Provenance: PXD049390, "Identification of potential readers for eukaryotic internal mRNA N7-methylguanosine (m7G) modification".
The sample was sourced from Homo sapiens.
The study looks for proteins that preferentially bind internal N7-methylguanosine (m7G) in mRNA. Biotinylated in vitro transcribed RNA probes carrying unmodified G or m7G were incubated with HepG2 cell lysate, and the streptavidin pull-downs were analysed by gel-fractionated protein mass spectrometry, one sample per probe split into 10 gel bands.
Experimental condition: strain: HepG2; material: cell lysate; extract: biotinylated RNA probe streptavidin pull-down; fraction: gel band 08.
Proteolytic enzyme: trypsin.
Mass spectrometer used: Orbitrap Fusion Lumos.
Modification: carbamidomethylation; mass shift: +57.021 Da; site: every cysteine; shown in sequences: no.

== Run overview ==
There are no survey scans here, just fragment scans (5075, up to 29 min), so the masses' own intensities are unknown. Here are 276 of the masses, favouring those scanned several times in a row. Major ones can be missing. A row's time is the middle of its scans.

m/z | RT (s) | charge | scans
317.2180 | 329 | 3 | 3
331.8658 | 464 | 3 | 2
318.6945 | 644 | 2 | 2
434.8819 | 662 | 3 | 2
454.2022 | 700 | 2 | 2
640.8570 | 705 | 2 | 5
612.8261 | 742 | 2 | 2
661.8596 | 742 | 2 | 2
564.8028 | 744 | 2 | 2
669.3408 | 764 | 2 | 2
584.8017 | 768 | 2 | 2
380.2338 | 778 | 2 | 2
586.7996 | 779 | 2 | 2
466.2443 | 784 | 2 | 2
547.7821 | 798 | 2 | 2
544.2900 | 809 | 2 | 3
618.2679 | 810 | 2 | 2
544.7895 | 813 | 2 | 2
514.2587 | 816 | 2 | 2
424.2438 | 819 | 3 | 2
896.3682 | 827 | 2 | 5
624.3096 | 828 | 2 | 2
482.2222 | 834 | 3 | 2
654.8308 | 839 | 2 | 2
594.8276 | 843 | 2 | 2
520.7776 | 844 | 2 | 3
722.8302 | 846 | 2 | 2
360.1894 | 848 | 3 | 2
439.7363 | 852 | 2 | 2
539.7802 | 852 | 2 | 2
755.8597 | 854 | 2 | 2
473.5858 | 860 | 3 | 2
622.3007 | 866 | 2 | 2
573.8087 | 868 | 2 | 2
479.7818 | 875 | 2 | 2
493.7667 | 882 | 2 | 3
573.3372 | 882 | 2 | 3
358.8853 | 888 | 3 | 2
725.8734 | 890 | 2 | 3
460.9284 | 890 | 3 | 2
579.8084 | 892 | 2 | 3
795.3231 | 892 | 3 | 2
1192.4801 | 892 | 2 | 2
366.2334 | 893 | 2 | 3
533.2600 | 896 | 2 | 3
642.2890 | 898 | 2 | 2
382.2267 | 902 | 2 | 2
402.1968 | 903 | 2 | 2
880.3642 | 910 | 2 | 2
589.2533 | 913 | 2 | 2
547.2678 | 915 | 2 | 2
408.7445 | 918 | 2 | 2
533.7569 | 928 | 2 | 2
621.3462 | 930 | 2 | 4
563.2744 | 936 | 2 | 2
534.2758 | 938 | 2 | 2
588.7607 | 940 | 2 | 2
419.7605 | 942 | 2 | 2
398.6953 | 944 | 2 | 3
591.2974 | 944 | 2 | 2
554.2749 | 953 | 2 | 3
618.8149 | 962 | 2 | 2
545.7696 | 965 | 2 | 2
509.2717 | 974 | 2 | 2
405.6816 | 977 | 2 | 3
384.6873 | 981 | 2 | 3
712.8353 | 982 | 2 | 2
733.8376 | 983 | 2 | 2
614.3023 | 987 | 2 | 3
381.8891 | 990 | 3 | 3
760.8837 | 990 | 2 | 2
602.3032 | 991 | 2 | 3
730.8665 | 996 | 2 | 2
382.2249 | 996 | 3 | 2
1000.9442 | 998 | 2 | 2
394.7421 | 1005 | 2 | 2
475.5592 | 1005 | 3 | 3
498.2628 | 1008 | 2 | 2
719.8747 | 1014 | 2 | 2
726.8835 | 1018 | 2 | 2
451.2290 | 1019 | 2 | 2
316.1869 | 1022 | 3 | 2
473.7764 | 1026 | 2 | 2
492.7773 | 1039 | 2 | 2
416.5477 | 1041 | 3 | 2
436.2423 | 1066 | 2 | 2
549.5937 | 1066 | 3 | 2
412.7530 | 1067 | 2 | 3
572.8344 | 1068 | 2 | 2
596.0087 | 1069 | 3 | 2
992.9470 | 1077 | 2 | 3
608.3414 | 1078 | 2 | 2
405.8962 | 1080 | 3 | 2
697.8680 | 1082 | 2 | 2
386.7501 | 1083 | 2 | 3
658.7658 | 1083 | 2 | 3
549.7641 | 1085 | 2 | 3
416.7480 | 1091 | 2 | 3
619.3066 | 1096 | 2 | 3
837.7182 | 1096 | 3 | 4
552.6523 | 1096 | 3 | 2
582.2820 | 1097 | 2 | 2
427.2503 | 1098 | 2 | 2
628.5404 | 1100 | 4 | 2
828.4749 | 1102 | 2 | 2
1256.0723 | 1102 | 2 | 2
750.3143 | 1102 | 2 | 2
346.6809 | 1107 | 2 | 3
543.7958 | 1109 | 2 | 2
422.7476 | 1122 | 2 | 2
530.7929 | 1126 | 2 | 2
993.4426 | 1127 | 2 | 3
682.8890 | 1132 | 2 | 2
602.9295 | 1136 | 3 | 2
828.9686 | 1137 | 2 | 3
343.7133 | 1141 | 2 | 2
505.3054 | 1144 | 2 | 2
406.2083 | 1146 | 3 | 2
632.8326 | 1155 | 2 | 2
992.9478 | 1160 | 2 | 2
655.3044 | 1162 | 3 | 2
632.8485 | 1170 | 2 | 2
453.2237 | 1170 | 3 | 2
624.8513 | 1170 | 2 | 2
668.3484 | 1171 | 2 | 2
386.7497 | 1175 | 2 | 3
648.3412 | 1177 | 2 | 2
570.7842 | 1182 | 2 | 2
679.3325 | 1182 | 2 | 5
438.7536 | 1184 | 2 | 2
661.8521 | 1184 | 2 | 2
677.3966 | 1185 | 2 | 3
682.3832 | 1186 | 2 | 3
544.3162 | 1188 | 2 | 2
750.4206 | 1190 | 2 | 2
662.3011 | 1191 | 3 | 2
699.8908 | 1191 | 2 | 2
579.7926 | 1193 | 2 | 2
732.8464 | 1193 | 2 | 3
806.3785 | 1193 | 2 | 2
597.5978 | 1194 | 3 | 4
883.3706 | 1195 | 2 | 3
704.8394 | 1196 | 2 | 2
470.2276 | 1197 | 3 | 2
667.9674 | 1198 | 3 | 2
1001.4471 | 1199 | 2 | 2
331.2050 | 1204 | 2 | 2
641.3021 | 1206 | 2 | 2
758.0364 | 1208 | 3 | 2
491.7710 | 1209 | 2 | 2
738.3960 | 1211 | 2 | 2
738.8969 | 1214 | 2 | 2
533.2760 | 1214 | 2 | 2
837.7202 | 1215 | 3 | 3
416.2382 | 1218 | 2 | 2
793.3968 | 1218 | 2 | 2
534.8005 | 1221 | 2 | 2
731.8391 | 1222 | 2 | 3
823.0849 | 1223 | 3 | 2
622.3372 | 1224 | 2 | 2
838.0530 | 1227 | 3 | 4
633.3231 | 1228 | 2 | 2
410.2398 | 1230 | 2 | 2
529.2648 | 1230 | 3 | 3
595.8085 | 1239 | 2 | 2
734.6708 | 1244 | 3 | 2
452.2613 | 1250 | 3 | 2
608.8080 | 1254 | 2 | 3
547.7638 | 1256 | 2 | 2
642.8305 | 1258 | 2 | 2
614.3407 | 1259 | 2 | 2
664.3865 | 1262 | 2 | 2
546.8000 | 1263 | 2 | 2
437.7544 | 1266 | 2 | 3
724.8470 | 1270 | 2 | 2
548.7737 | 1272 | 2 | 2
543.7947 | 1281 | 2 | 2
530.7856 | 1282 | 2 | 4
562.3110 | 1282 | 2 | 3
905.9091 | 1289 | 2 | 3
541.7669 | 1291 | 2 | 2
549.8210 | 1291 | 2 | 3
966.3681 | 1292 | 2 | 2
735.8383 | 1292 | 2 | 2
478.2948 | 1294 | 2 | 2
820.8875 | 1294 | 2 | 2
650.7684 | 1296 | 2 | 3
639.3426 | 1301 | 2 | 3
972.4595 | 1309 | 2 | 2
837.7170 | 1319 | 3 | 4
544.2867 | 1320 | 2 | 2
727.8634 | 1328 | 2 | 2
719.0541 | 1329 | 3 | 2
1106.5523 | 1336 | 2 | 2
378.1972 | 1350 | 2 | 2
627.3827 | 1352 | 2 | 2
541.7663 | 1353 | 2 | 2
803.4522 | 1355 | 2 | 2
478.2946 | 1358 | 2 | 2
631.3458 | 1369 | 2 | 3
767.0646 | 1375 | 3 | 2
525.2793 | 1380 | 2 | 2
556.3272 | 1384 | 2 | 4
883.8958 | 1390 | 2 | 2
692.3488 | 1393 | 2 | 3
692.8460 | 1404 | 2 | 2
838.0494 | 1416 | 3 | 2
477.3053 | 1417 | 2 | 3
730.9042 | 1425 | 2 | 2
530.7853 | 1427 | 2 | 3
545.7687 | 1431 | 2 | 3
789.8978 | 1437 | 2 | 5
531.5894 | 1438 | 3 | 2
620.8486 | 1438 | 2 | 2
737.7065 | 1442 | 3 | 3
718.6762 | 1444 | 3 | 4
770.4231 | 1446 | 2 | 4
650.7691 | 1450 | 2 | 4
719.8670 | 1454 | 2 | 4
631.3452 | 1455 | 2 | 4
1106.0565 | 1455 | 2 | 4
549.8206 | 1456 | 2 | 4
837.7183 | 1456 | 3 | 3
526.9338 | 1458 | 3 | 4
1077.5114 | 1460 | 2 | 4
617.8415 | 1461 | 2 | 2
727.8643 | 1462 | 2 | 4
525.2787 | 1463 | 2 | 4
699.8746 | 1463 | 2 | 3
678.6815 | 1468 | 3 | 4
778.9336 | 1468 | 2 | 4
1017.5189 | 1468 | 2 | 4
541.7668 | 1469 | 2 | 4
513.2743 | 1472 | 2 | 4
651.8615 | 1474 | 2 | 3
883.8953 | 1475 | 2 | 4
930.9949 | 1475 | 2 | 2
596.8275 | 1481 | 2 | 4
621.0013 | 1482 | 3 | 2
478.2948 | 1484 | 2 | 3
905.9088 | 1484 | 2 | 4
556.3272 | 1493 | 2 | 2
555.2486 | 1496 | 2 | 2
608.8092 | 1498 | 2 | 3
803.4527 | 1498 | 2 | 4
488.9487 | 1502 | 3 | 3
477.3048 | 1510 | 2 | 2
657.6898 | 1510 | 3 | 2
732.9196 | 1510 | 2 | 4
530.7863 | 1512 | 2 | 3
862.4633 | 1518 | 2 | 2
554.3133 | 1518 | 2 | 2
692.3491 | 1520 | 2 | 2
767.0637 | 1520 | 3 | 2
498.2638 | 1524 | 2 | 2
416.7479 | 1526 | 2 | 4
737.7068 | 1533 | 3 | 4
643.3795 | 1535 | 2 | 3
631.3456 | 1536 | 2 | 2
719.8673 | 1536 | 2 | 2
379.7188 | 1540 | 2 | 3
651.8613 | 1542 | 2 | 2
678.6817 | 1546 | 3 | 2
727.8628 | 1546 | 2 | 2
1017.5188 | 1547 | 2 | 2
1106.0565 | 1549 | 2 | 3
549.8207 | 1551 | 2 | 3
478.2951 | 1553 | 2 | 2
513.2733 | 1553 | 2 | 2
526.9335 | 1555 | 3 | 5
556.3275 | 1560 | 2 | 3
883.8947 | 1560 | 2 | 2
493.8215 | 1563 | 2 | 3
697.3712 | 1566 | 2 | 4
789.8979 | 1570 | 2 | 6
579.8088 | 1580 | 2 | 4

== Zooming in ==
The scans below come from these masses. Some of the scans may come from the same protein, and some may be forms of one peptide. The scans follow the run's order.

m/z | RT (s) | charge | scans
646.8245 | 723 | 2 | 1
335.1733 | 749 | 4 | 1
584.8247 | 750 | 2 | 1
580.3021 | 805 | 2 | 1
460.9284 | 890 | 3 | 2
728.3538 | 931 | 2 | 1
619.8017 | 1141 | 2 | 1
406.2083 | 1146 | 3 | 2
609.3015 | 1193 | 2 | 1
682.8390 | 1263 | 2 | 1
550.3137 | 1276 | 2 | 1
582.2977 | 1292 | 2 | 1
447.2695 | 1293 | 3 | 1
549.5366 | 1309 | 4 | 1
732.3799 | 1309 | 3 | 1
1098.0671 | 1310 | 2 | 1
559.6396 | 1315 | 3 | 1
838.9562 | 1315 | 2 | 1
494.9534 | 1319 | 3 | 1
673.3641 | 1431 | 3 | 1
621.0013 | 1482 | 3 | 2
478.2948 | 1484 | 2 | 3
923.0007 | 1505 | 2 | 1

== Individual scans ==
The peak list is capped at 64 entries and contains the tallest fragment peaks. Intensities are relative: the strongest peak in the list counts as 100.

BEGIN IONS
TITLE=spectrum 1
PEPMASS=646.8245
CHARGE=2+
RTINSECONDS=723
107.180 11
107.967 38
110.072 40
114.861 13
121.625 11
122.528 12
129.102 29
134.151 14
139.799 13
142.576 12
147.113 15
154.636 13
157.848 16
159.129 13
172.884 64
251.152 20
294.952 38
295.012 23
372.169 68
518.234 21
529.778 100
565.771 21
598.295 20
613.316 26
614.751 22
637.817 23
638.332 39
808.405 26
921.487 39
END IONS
Marked peaks:
* 529.778 = y9 2+
* 372.169 = b3
* 110.072 = imm. H
* 921.487 = y8
* 129.102 = y1-H2O
* 808.405 = y7
* 613.316 = b5
* 637.817 = prec-H2O 2+
* 251.152 = internal HL
* 147.113 = y1
Peptide candidates: {"AYHLQKSTCGK": "high, 99%"}
Protein: Large ribosomal subunit protein eL37 (RPL37, P61927)

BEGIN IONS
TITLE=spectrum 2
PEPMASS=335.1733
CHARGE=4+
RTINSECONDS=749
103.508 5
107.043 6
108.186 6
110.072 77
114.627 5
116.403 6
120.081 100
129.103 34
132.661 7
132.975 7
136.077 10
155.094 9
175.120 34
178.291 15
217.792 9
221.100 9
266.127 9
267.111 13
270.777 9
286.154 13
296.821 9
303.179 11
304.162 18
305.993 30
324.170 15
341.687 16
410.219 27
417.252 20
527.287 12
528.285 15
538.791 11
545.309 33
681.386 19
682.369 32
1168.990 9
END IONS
Marked peaks:
* 120.081 = imm. F
* 110.072 = imm. H
* 175.120 = y1
* 545.309 = y4
* 682.369 = y5
* 410.219 = y6 2+
* 417.252 = y3
* 304.162 = y2
* 341.687 = y5 2+
* 528.285 = y4-NH3
* 286.154 = y2-H2O
* 267.111 = internal EH
* 538.791 = y8 2+
* 266.127 = internal HQ
Peptide candidates: {"NFKEHHQLQ(deam)R": "medium, 80%", "NFKEHHQ(deam)LQR": "very low, 10%"}
The peaks do not settle the modification site.
Protein: Dehydrogenase/reductase SDR family member 2, mitochondrial (DHRS2, Q13268)

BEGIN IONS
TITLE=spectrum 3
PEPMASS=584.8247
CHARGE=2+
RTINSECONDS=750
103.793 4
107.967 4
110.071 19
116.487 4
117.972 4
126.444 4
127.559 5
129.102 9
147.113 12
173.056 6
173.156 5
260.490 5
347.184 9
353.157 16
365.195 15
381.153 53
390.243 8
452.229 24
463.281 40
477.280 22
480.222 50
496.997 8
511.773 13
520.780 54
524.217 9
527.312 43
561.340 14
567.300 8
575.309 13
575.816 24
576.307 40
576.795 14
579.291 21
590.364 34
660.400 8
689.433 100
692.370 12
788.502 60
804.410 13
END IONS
Marked peaks:
* 689.433 = y6
* 788.502 = y7
* 381.153 = b4
* 480.222 = b5
* 527.312 = y10 2+
* 576.307 = prec-NH3 2+
* 463.281 = y8 2+
* 590.364 = y5
* 575.816 = prec-H2O 2+
* 452.229 = a5
* 477.280 = y4
* 579.291 = b6
* 110.071 = imm. H
* 353.157 = a4
* 365.195 = internal GAHV
* 511.773 = b10 2+
* 147.113 = y1
* 692.370 = b7
* 129.102 = y1-H2O
* 390.243 = y3
* 173.056 = b2
Peptide candidates: {"DGAHVVISSRK": "high, 99%"}
Protein: Dehydrogenase/reductase SDR family member 2, mitochondrial (DHRS2, Q13268)

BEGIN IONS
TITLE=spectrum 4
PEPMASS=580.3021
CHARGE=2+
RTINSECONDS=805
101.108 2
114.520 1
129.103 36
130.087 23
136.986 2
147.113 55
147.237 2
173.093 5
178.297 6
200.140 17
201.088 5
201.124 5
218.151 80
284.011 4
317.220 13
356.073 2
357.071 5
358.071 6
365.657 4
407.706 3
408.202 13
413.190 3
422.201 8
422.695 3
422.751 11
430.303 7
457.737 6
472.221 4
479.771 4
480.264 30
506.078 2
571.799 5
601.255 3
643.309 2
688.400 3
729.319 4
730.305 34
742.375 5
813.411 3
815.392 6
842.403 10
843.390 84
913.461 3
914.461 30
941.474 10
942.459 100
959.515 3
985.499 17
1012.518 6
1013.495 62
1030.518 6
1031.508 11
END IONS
Marked peaks:
* 942.459 = b8
* 843.390 = b7
* 218.151 = y2
* 1013.495 = b9
* 147.113 = y1
* 129.103 = y1-H2O
* 730.305 = b6
* 914.461 = a8
* 480.264 = y8 2+
* 130.087 = y1-NH3
* 985.499 = a9
* 200.140 = y2-H2O
* 317.220 = y3
* 422.751 = y7 2+
* 422.201 = b7 2+
* 430.303 = y4
* 815.392 = a7
* 201.088 = b2
* 173.093 = a2
* 201.124 = y2-NH3
* 472.221 = b4
* 365.657 = b6 2+
* 601.255 = b5
* 413.190 = b7-H2O 2+
* 959.515 = y8
* 101.108 = imm. K
Peptide candidates: {"AEDREQ(deam)LVAK": "high, 98%"}
Protein: Dehydrogenase/reductase SDR family member 2, mitochondrial (DHRS2, Q13268)

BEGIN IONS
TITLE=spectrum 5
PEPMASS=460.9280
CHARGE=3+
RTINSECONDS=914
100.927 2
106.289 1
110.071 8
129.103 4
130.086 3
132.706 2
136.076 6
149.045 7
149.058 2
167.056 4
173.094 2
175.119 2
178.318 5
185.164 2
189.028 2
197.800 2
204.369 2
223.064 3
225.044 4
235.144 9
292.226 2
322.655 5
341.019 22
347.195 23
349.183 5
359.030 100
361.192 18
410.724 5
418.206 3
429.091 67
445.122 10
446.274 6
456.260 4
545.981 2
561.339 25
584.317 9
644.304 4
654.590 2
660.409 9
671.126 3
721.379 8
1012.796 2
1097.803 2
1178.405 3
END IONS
Marked peaks:
* 561.339 = y5
* 361.192 = b7 2+
* 584.317 = b6
* 660.409 = y6
* 721.379 = b7
* 110.071 = imm. H
* 410.724 = b8 2+
* 349.183 = y3
* 456.260 = b4
* 175.119 = y1
Peptide candidates: {"LARDGAHVVISSR": "high, 99%"}
Protein: Dehydrogenase/reductase SDR family member 2, mitochondrial (DHRS2, Q13268)

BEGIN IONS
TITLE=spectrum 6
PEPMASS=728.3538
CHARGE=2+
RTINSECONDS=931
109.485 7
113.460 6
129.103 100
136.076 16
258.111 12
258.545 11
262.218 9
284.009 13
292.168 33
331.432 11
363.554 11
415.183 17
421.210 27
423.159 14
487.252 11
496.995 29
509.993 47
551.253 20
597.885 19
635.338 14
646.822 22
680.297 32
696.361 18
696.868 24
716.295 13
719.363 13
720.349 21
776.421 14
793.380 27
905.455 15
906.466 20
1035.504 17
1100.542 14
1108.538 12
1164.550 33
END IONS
Marked peaks:
* 1164.550 = y9
* 292.168 = b2
* 680.297 = y5
* 793.380 = y6
* 421.210 = b3
* 696.868 = prec-CH4SO 2+ 13C
* 646.822 = y10 2+
* 906.466 = y7
* 551.253 = y4
* 696.361 = prec-CH4SO 2+
* 1035.504 = y8
* 136.076 = imm. Y
* 905.455 = b7
* 423.159 = y3
* 776.421 = b6
* 719.363 = prec-H2O 2+
* 258.111 = y2-H2O
* 487.252 = y4-CH4SO
Peptide candidates: {"YKEELIEKM(ox)QE": "high, 99%"}
Protein: Ribosomal protein uL24-like (RPL26L1, Q9UNX3)

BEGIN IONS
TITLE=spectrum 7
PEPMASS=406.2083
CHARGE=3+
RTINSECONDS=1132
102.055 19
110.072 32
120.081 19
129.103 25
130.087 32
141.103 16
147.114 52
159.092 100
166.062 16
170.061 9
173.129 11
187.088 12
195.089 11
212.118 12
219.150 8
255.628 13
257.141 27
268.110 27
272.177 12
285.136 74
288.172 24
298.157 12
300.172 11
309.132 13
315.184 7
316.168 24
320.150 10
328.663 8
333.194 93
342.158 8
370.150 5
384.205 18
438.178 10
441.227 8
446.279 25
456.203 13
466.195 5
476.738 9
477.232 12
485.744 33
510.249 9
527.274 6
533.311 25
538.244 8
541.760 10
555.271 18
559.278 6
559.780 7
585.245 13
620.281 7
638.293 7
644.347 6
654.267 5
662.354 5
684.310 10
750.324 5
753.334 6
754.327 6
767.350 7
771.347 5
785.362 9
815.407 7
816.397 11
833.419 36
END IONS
Marked peaks:
* 159.092 = imm. W
* 333.194 = y2
* 285.136 = internal FH
* 147.114 = y1
* 833.419 = y7
* 485.744 = y8 2+
* 130.087 = y1-NH3
* 110.072 = imm. H
* 257.141 = internal FH-CO
* 533.311 = y4
* 446.279 = y3
* 129.103 = y1-H2O
* 316.168 = y2-NH3
* 102.055 = imm. E
* 120.081 = imm. F
* 384.205 = b3
* 555.271 = b5
* 309.132 = internal HGN
* 456.203 = internal FHGN
* 477.232 = y8-NH3 2+
* 272.177 = internal LW-CO
* 195.089 = internal HG
* 816.397 = y7-NH3
* 300.172 = internal LW
* 684.310 = b6
* 438.178 = internal HGNE
* 476.738 = y8-H2O 2+
* 342.158 = internal FHG
* 441.227 = b4
* 219.150 = a2
* 538.244 = b5-NH3
* 815.407 = y7-H2O
* 315.184 = y2-H2O
* 559.780 = y9 2+ 13C
* 644.347 = y5-H2O
* 753.334 = b7-H2O
* 527.274 = a5
* 559.278 = y9 2+
* 754.327 = b7-NH3
* 771.347 = b7
* 662.354 = y5
Peptide candidates: {"VFHGNESLWK": "high, 99%"}
Protein: Dehydrogenase/reductase SDR family member 2, mitochondrial (DHRS2, Q13268)

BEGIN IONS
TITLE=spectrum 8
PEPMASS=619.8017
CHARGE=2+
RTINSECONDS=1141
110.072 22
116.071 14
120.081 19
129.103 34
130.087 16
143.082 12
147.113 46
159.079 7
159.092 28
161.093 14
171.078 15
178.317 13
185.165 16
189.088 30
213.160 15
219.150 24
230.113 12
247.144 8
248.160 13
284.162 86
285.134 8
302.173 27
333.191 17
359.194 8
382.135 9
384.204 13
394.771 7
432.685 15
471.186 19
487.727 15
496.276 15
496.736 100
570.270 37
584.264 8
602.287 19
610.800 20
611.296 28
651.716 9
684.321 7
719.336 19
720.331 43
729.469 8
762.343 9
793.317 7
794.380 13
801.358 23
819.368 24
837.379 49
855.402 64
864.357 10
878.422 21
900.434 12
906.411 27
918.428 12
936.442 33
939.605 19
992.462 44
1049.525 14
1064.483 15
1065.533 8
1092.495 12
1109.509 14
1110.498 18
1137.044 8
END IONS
Against scan 7, the neutral mass is about 21.99 Da heavier. Shared peaks include that scan's b3, y1 and y2. Shifted by that mass, divided by the ion's charge: that scan's b7 to 793.317, y7 to 855.402, y8 2+ to 496.736, y9 2+ to 570.270.
Marked peaks:
* 496.736 = y8 2+
* 855.402 = y7
* 837.379 = y7-H2O
* 147.113 = y1
* 992.462 = y8
* 570.270 = y9 2+
* 129.103 = y1-H2O
* 159.092 = imm. W
* 611.296 = prec-NH3 2+
* 906.411 = b8
* 219.150 = a2
* 110.072 = imm. H
* 878.422 = a8
* 610.800 = prec-H2O 2+
* 120.081 = imm. F
* 333.191 = y2
* 130.087 = y1-NH3
* 487.727 = y8-H2O 2+
* 384.204 = b3
* 1092.495 = b9
* 285.134 = internal FH
* 247.144 = b2
* 684.321 = y5
* 793.317 = b7
Peptide candidates: {"VFHGNESLWK + a sodium ion in place of a proton (+21.982 Da) (site open)": "fairly high, 90%"}
Protein: Dehydrogenase/reductase SDR family member 2, mitochondrial (DHRS2, Q13268)

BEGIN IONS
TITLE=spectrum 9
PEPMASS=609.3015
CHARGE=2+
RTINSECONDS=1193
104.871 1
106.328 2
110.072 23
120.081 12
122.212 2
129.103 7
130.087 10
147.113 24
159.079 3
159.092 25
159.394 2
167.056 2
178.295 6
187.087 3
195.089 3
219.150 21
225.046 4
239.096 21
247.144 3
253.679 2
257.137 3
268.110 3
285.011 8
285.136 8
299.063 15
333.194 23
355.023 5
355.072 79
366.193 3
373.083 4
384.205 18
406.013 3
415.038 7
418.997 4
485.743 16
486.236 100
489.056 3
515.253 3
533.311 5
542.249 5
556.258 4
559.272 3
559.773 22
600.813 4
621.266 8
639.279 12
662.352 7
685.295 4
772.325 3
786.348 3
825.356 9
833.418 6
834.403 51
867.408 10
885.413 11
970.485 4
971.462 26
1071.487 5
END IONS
Relative to scan 7, the neutral mass is about 0.99 Da heavier. Recurring here: that scan's b3, y1, y2, y4 and y5. Moved by the same mass, divided by the ion's charge: that scan's b5 to 556.258, b6 to 685.295, b7 to 772.325, y7 to 834.403, y8 2+ to 486.236.
Marked peaks:
* 486.236 = y8 2+
* 834.403 = y7
* 971.462 = y8
* 159.092 = imm. W
* 147.113 = y1
* 110.072 = imm. H
* 333.194 = y2
* 559.773 = y9 2+
* 219.150 = a2
* 384.205 = b3
* 120.081 = imm. F
* 885.413 = b8
* 867.408 = b8-H2O
* 130.087 = y1-NH3
* 285.136 = internal FH
* 662.352 = y5
* 129.103 = y1-H2O
* 533.311 = y4
* 1071.487 = b9
* 556.258 = b5
* 685.295 = b6
* 772.325 = b7
* 366.193 = b3-H2O
* 195.089 = internal HG
* 247.144 = b2
Peptide candidates: {"VFHGN(deam)ESLWK": "high, 98%"}
Protein: Dehydrogenase/reductase SDR family member 2, mitochondrial (DHRS2, Q13268)

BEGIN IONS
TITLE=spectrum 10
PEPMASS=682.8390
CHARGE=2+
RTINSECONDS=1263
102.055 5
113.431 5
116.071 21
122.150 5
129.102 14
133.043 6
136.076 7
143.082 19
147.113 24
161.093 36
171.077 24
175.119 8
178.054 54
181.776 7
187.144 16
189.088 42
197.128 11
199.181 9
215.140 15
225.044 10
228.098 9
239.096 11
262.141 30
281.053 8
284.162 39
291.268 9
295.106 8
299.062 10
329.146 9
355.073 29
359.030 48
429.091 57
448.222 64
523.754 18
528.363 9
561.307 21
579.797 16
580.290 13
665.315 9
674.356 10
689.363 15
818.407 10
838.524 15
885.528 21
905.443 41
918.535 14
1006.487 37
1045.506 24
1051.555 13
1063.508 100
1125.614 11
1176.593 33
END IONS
Marked peaks:
* 1063.508 = y9
* 448.222 = y3
* 189.088 = b2
* 905.443 = y7
* 284.162 = b3-H2O
* 1006.487 = y8
* 161.093 = a2
* 1176.593 = y10
* 262.141 = y2
* 1045.506 = y9-H2O
* 171.077 = b2-H2O
* 147.113 = y1
* 561.307 = y4
* 579.797 = y10-H2O 2+
* 187.144 = internal TL-CO
* 215.140 = internal TL
* 689.363 = y5
* 129.102 = y1-H2O
* 580.290 = y10-NH3 2+
* 197.128 = internal TL-H2O
* 818.407 = y6
* 102.055 = imm. E
Peptide candidates: {"STLGTSEQIWDK": "high, 99%"}
Protein: Dehydrogenase/reductase SDR family member 2, mitochondrial (DHRS2, Q13268)

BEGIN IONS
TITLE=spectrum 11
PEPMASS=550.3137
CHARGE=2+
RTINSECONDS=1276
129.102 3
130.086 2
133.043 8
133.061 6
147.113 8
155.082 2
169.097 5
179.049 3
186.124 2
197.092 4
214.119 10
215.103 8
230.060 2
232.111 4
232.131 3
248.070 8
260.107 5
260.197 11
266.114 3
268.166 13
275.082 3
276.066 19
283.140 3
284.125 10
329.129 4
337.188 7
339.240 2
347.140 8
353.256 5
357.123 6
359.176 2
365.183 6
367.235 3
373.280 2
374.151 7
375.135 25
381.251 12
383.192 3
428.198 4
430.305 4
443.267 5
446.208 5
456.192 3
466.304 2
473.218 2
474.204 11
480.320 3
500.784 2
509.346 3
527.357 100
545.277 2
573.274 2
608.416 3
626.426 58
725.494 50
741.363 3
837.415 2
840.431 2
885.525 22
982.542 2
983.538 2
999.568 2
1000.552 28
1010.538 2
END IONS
Marked peaks:
* 527.357 = y5
* 626.426 = y6
* 725.494 = y7
* 1000.552 = y9
* 375.135 = b3
* 885.525 = y8
* 276.066 = internal N(deam)C
* 268.166 = internal PGI
* 381.251 = internal PGII
* 260.197 = y2
* 474.204 = b4
* 215.103 = b2
* 248.070 = internal N(deam)C-CO
* 133.043 = imm. C(cam)
* 347.140 = a3
* 147.113 = y1
* 357.123 = b3-H2O
* 260.107 = internal CV
* 443.267 = y8 2+
* 446.208 = a4
* 197.092 = b2-H2O
* 232.111 = internal CV-CO
* 430.305 = y4
* 129.102 = y1-H2O
* 367.235 = internal VPGI
* 456.192 = b4-H2O
* 155.082 = internal PG
* 500.784 = y9 2+
* 359.176 = internal CVV
* 130.086 = y1-NH3
* 545.277 = a5
* 573.274 = b5
* 840.431 = b8
* 373.280 = y3
Peptide candidates: {"VN(deam)CVVPGIIK": "high, 99%"}
Protein: Dehydrogenase/reductase SDR family member 2, mitochondrial (DHRS2, Q13268)

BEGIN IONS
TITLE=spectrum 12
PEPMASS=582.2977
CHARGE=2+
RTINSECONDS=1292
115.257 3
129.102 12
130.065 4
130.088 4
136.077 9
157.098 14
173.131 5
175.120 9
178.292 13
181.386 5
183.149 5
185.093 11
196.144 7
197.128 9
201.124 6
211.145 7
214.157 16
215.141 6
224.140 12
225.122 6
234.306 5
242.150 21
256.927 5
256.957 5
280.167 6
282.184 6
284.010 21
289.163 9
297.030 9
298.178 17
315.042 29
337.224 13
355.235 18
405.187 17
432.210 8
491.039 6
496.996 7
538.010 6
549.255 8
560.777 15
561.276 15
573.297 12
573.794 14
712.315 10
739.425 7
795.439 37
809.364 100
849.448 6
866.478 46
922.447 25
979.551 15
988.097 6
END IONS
Marked peaks:
* 809.364 = y6
* 922.447 = y7
* 242.150 = b2
* 355.235 = b3
* 405.187 = y6 2+
* 214.157 = a2
* 573.794 = prec-NH3 2+
* 337.224 = b3-H2O
* 573.297 = prec-H2O 2+
* 224.140 = b2-H2O
* 712.315 = y5
* 175.120 = y1
* 289.163 = y2
* 136.077 = imm. Y
* 211.145 = internal LP
* 225.122 = b2-NH3
* 183.149 = internal LP-CO
Peptide candidates: {"QLLPYMENR": "high, 99%"}
Protein: Dehydrogenase/reductase SDR family member 2, mitochondrial (DHRS2, Q13268)

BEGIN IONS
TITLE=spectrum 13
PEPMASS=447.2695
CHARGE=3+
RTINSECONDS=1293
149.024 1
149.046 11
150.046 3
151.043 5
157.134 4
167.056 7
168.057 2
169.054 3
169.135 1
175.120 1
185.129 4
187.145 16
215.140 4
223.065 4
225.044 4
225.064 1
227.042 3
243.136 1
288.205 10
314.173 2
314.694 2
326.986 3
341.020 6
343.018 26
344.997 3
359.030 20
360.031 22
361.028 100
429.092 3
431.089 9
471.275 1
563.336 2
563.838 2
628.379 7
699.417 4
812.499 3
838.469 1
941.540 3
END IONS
Marked peaks:
* 187.145 = a2
* 288.205 = y2
* 628.379 = y5
* 215.140 = b2
* 699.417 = y6
* 941.540 = y8
* 812.499 = y7
* 563.838 = y10 2+ 13C
* 314.694 = y5 2+
* 563.336 = y10 2+
* 175.120 = y1
* 471.275 = y8 2+
Peptide candidates: {"TLALELAPKDIR": "high, 99%"}
Protein: Dehydrogenase/reductase SDR family member 2, mitochondrial (DHRS2, Q13268)

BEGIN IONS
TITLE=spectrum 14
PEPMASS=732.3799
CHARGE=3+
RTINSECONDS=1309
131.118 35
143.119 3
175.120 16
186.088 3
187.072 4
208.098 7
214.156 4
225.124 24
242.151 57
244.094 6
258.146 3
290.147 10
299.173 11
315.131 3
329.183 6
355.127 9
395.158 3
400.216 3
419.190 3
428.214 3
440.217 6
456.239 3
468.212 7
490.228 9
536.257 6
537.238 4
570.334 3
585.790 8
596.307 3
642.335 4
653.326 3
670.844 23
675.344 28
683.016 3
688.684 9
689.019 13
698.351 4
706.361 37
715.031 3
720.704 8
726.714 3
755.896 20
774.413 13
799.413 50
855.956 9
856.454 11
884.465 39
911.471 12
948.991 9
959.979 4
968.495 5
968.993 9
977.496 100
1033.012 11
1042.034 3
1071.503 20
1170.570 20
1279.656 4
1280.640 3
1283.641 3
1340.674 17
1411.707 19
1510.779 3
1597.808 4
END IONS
Marked peaks:
* 977.496 = y19 2+
* 242.151 = b2
* 799.413 = y15 2+
* 884.465 = y17 2+
* 706.361 = y13 2+
* 675.344 = y6
* 225.124 = b2-NH3
* 670.844 = y12 2+
* 1071.503 = y9
* 755.896 = y14 2+
* 1170.570 = y10
* 1411.707 = y13
* 1340.674 = y12
* 175.120 = y1
* 774.413 = y7
* 911.471 = y8
* 1033.012 = y20-NH3 2+
* 299.173 = b3
* 856.454 = y16 2+ 13C
* 290.147 = y2
* 855.956 = y16 2+
* 968.993 = y19-NH3 2+
* 490.228 = y4
* 948.991 = y18 2+
* 585.790 = y10 2+
* 468.212 = b5-NH3
* 329.183 = internal KAE
* 536.257 = y9 2+
* 244.094 = internal GEG
* 968.495 = y19-H2O 2+
* 187.072 = internal GE
* 214.156 = a2
* 1597.808 = y15
* 642.335 = y11 2+
* 428.214 = b4
* 419.190 = y3
* 1510.779 = y14
* 258.146 = internal GLS
* 315.131 = internal QGE
* 186.088 = internal QG
* 726.714 = prec-NH3 3+
* 456.239 = y8 2+
Peptide candidates: {"LQGEGLSVAGIVCHVGKAEDR": "high, 99%"}
Protein: Dehydrogenase/reductase SDR family member 2, mitochondrial (DHRS2, Q13268)

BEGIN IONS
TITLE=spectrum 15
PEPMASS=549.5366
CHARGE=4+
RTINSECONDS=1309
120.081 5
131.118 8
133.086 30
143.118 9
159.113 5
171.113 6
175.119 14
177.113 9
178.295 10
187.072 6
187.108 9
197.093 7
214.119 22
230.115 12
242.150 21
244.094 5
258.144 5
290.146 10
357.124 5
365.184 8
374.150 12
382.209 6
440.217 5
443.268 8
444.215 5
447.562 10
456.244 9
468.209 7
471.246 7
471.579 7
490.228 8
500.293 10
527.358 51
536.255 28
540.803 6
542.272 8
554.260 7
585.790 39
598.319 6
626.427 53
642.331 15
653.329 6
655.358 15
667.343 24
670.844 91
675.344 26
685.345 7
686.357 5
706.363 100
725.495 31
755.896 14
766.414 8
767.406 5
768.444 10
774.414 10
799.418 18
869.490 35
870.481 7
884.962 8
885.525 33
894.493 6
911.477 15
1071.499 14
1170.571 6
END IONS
Same neutral mass as scan 14, at another charge and at about the same time. The peaks in common include scan 14's y9 2+, y10, y10 2+, y11 2+, y12 2+, y13 2+, y14 2+ and y15 2+.
Marked peaks:
* 706.363 = y13 2+
* 670.844 = y12 2+
* 585.790 = y10 2+
* 536.255 = y9 2+
* 675.344 = y6
* 667.343 = b7-H2O
* 242.150 = b2
* 799.418 = y15 2+
* 911.477 = y8
* 642.331 = y11 2+
* 175.119 = y1
* 755.896 = y14 2+
* 1071.499 = y9
* 774.414 = y7
* 290.146 = y2
* 447.562 = y12 3+
* 143.118 = internal GL-CO
* 456.244 = y8 2+
* 187.108 = internal SV
* 766.414 = b8-H2O
* 490.228 = y4
* 685.345 = b7
* 471.579 = y13 3+ 13C
* 471.246 = y13 3+
* 468.209 = b5-NH3
* 1170.571 = y10
* 171.113 = internal GL
* 598.319 = b6
* 187.072 = internal GE
* 244.094 = internal GEG
* 258.144 = internal GLS
* 159.113 = internal SV-CO
Peptide candidates: {"LQGEGLSVAGIVCHVGKAEDR": "high, 99%"}
Protein: Dehydrogenase/reductase SDR family member 2, mitochondrial (DHRS2, Q13268)
Probably mixed in: VNCVVPGIIK (2+), giving b2 214.119, b3 374.150, y5 527.358, y6 626.427, y7 725.495, y8 885.525

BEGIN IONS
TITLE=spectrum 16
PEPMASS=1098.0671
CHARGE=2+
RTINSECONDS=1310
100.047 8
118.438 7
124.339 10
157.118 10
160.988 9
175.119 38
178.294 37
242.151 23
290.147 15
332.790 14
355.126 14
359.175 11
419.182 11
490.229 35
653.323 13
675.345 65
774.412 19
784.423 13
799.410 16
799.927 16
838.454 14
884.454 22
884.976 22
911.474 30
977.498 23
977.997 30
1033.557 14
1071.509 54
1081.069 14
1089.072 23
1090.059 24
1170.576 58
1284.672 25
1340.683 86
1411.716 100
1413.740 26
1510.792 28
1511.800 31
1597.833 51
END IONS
Same neutral mass as scan 14, at another charge and at about the same time. The peaks in common include scan 14's y10, y12, y13, y14, y15, y15 2+, y17 2+ and y19 2+.
Marked peaks:
* 1411.716 = y13
* 1340.683 = y12
* 675.345 = y6
* 1170.576 = y10
* 1071.509 = y9
* 1597.833 = y15
* 175.119 = y1
* 490.229 = y4
* 1511.800 = y14 13C
* 911.474 = y8
* 977.997 = y19 2+ 13C
* 1510.792 = y14
* 1284.672 = b13
* 242.151 = b2
* 1089.072 = prec-H2O 2+
* 977.498 = y19 2+
* 884.454 = y17 2+
* 774.412 = y7
* 799.410 = y15 2+
* 290.147 = y2
* 784.423 = b8
Peptide candidates: {"LQGEGLSVAGIVCHVGKAEDR": "high, 99%"}
Protein: Dehydrogenase/reductase SDR family member 2, mitochondrial (DHRS2, Q13268)

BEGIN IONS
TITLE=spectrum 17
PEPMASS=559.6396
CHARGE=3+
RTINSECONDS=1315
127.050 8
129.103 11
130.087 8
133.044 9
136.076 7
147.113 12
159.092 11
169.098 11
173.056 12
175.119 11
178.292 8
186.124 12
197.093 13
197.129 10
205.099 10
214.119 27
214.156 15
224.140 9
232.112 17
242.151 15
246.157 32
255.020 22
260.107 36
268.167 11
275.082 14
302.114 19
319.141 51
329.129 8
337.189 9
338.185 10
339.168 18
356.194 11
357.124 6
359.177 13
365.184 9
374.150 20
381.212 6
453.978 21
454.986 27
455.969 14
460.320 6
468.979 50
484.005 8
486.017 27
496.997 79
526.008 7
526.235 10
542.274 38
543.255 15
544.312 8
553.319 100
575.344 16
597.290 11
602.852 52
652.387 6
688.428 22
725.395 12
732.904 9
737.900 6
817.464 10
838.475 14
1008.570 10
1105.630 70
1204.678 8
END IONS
Marked peaks:
* 553.319 = y10 2+
* 1105.630 = y10
* 602.852 = y11 2+
* 214.119 = b2
* 374.150 = b3
* 838.475 = y7
* 197.093 = b2-NH3
* 359.177 = internal CVV
* 147.113 = y1
* 186.124 = a2
* 129.103 = y1-H2O
* 597.290 = y5
* 268.167 = internal PGI
* 1008.570 = y9
* 133.044 = imm. C(cam)
* 130.087 = y1-NH3
* 544.312 = y10-H2O 2+
* 381.212 = y3
* 652.387 = y12 2+
* 357.124 = b3-NH3
Peptide candidates: {"VNCVVPGIIKTDFSK": "high, 99%"}
Protein: Dehydrogenase/reductase SDR family member 2, mitochondrial (DHRS2, Q13268)

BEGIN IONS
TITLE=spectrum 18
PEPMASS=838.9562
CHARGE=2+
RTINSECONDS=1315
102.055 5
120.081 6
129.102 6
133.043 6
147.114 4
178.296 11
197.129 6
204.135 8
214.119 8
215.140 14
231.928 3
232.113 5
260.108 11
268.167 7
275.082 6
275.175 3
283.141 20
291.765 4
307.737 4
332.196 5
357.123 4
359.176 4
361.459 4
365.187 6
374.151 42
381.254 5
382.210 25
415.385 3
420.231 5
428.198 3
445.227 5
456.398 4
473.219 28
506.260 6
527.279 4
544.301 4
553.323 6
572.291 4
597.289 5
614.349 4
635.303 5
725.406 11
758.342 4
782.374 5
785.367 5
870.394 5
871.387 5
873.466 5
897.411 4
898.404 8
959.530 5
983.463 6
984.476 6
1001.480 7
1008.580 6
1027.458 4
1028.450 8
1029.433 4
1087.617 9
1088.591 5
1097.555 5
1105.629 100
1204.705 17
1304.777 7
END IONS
The same neutral mass as scan 17, in a different charge state and at about the same time. The peaks in common include that scan's b2, b3, y1, y5, y9, y10 and y10 2+.
Marked peaks:
* 1105.629 = y10
* 374.151 = b3
* 473.219 = b4
* 1204.705 = y11
* 260.108 = internal CV
* 1087.617 = y10-H2O
* 214.119 = b2
* 268.167 = internal PGI
* 1008.580 = y9
* 275.082 = internal NC
* 129.102 = y1-H2O
* 553.323 = y10 2+
* 133.043 = imm. C(cam)
* 120.081 = imm. F
* 197.129 = internal VP
* 597.289 = y5
* 1088.591 = y10-NH3
* 445.227 = a4
* 381.254 = internal PGII
* 232.113 = internal CV-CO
* 359.176 = internal CVV
* 572.291 = b5
* 147.114 = y1
* 357.123 = b3-NH3
Peptide candidates: {"VNCVVPGIIKTDFSK": "high, 99%"}
Protein: Dehydrogenase/reductase SDR family member 2, mitochondrial (DHRS2, Q13268)

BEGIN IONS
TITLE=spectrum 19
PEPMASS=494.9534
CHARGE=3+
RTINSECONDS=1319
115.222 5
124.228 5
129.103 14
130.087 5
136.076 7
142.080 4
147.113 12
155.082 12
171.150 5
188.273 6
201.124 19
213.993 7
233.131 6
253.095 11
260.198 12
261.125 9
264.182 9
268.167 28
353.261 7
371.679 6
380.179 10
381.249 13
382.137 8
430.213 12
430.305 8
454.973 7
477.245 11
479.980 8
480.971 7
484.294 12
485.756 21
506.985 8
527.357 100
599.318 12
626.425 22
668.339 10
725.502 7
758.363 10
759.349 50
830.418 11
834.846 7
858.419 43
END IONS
Against scan 11, this peptide measures about 383.23 Da heavier. Recurring here: that scan's y1, y2, y4, y5, y6 and y7. Moved by the same mass: scan 11's b3 to 758.363 (b6 here).
Marked peaks:
* 527.357 = y5
* 268.167 = internal PGI
* 626.425 = y6
* 201.124 = a2
* 129.103 = y1-H2O
* 381.249 = internal PGII
* 484.294 = b4
* 260.198 = y2
* 147.113 = y1
* 758.363 = b6
* 264.182 = y5 2+
* 430.305 = y4
* 725.502 = y7
* 130.087 = y1-NH3
Peptide candidates: {"DIRVNCVVPGIIK": "high, 99%"}
Protein: Dehydrogenase/reductase SDR family member 2, mitochondrial (DHRS2, Q13268)

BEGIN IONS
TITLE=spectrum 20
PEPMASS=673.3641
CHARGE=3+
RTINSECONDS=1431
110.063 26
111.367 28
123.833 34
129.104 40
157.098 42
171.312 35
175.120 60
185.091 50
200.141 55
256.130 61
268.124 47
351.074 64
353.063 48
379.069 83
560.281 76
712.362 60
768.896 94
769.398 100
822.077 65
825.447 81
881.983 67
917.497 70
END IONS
Marked peaks:
* 769.398 = y12 2+ 13C
* 768.896 = y12 2+
* 825.447 = y13 2+
* 917.497 = y15 2+
* 881.983 = y14 2+
* 256.130 = b3
* 175.120 = y1
* 712.362 = y11 2+
* 185.091 = b2
* 157.098 = a2
Peptide candidates: {"SPALLLSQLLPYM(ox)EN(deam)RR": "low, 50%", "SPALLLSQ(deam)LLPYM(ox)ENRR": "very low, 35%"}
The peaks do not settle the modification site.
Protein: Dehydrogenase/reductase SDR family member 2, mitochondrial (DHRS2, Q13268)

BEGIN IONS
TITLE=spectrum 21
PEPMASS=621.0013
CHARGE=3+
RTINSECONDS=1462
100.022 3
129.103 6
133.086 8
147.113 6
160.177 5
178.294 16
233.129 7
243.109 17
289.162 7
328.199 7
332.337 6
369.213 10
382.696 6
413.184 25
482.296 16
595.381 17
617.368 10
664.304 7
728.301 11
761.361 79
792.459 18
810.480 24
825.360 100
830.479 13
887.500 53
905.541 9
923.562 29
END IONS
Marked peaks:
* 825.360 = y6
* 761.361 = y6-CH4SO
* 923.562 = b9
* 413.184 = y6 2+
* 810.480 = b8
* 792.459 = b8-H2O
* 595.381 = b6
* 482.296 = b5
* 728.301 = y5
* 369.213 = b4
* 905.541 = b9-H2O
* 664.304 = y5-CH4SO
* 289.162 = y2
Peptide candidates: {"SPALLLSQLLPYM(ox)ENR": "high, 99%"}
Protein: Dehydrogenase/reductase SDR family member 2, mitochondrial (DHRS2, Q13268)

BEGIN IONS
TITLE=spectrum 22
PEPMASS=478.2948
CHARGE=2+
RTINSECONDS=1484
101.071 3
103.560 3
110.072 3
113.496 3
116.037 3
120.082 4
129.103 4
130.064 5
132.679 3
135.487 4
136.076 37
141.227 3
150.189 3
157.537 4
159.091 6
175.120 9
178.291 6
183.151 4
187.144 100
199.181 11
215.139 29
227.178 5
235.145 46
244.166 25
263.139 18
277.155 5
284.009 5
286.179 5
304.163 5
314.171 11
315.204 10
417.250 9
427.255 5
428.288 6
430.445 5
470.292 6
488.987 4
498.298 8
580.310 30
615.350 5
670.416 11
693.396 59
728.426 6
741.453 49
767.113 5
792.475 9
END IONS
Compared with scan 13, this peptide measures about 384.21 Da lighter. Recurring here: that scan's b2. Moved by the same mass: that scan's y5 to 244.166 (y2 here), y6 to 315.204 (y3 here), y7 to 428.288 (y4 here).
Marked peaks:
* 187.144 = a2
* 741.453 = y7
* 215.139 = b2
* 244.166 = y2
* 670.416 = y6
* 314.171 = internal ALE
* 315.204 = y3
* 428.288 = y4
* 286.179 = b3
* 427.255 = internal LALE
* 129.103 = y1-H2O
Peptide candidates: {"TLALELAPK": "high, 99%"}
Protein: Dehydrogenase/reductase SDR family member 2, mitochondrial (DHRS2, Q13268)

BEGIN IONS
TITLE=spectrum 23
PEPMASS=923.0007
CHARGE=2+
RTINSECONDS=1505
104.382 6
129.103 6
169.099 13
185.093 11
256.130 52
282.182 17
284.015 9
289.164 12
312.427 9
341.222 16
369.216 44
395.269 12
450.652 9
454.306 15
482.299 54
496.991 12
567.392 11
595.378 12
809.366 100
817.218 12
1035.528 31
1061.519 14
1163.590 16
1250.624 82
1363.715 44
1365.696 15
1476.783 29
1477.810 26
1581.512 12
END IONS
Relative to scan 21, the neutral mass is about 16.00 Da lighter. Shared peaks include that scan's b4, b5, b6 and y2. Shifted by that mass: that scan's y6 to 809.366.
Marked peaks:
* 809.366 = y6
* 1250.624 = y10
* 482.299 = b5
* 256.130 = b3
* 1363.715 = y11
* 369.216 = b4
* 1035.528 = y8
* 1476.783 = y12
* 282.182 = internal PAL
* 341.222 = a4
* 1163.590 = y9
* 454.306 = a5
* 169.099 = internal PA
* 595.378 = b6
* 289.164 = y2
* 395.269 = internal PALL
* 185.093 = b2
* 567.392 = a6
Peptide candidates: {"SPALLLSQLLPYMENR": "high, 99%"}
Protein: Dehydrogenase/reductase SDR family member 2, mitochondrial (DHRS2, Q13268)

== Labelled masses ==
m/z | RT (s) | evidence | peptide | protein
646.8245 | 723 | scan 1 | AYHLQKSTCGK | RPL37
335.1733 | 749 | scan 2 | NFKEHHQLQ(deam)R (site uncertain) | DHRS2
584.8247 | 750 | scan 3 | DGAHVVISSRK | DHRS2
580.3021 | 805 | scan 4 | AEDREQ(deam)LVAK | DHRS2
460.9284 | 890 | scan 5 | LARDGAHVVISSR | DHRS2
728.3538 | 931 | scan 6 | YKEELIEKM(ox)QE | RPL26L1
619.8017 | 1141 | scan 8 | VFHGNESLWK, carrying a sodium ion in place of a proton (+21.982 Da) at an undetermined site | DHRS2
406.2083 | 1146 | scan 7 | VFHGNESLWK | DHRS2
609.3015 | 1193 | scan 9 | VFHGN(deam)ESLWK | DHRS2
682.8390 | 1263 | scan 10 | STLGTSEQIWDK | DHRS2
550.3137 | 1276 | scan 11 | VN(deam)CVVPGIIK | DHRS2
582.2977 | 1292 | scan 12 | QLLPYMENR | DHRS2
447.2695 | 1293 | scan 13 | TLALELAPKDIR | DHRS2
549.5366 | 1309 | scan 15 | LQGEGLSVAGIVCHVGKAEDR | DHRS2
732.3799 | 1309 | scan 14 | LQGEGLSVAGIVCHVGKAEDR | DHRS2
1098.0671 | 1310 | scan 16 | LQGEGLSVAGIVCHVGKAEDR | DHRS2
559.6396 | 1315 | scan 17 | VNCVVPGIIKTDFSK | DHRS2
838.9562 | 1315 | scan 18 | VNCVVPGIIKTDFSK | DHRS2
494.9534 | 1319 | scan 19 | DIRVNCVVPGIIK | DHRS2
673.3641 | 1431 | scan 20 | SPALLLSQLLPYM(ox)EN(deam)RR (site uncertain) | DHRS2
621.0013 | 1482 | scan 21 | SPALLLSQLLPYM(ox)ENR | DHRS2
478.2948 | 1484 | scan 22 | TLALELAPK | DHRS2
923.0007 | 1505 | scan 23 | SPALLLSQLLPYMENR | DHRS2

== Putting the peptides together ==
- Scans 2, 3, 4, 5, 7, 8, 9, 10, 11, 12, 13, 14, 15, 16, 17, 18, 19, 20, 21, 22 and 23: 15 peptides of Dehydrogenase/reductase SDR family member 2, mitochondrial (DHRS2, Q13268). These scans cover residues 56-69, 80-106, 129-140, 148-164 and 198-244 of its 280 residues.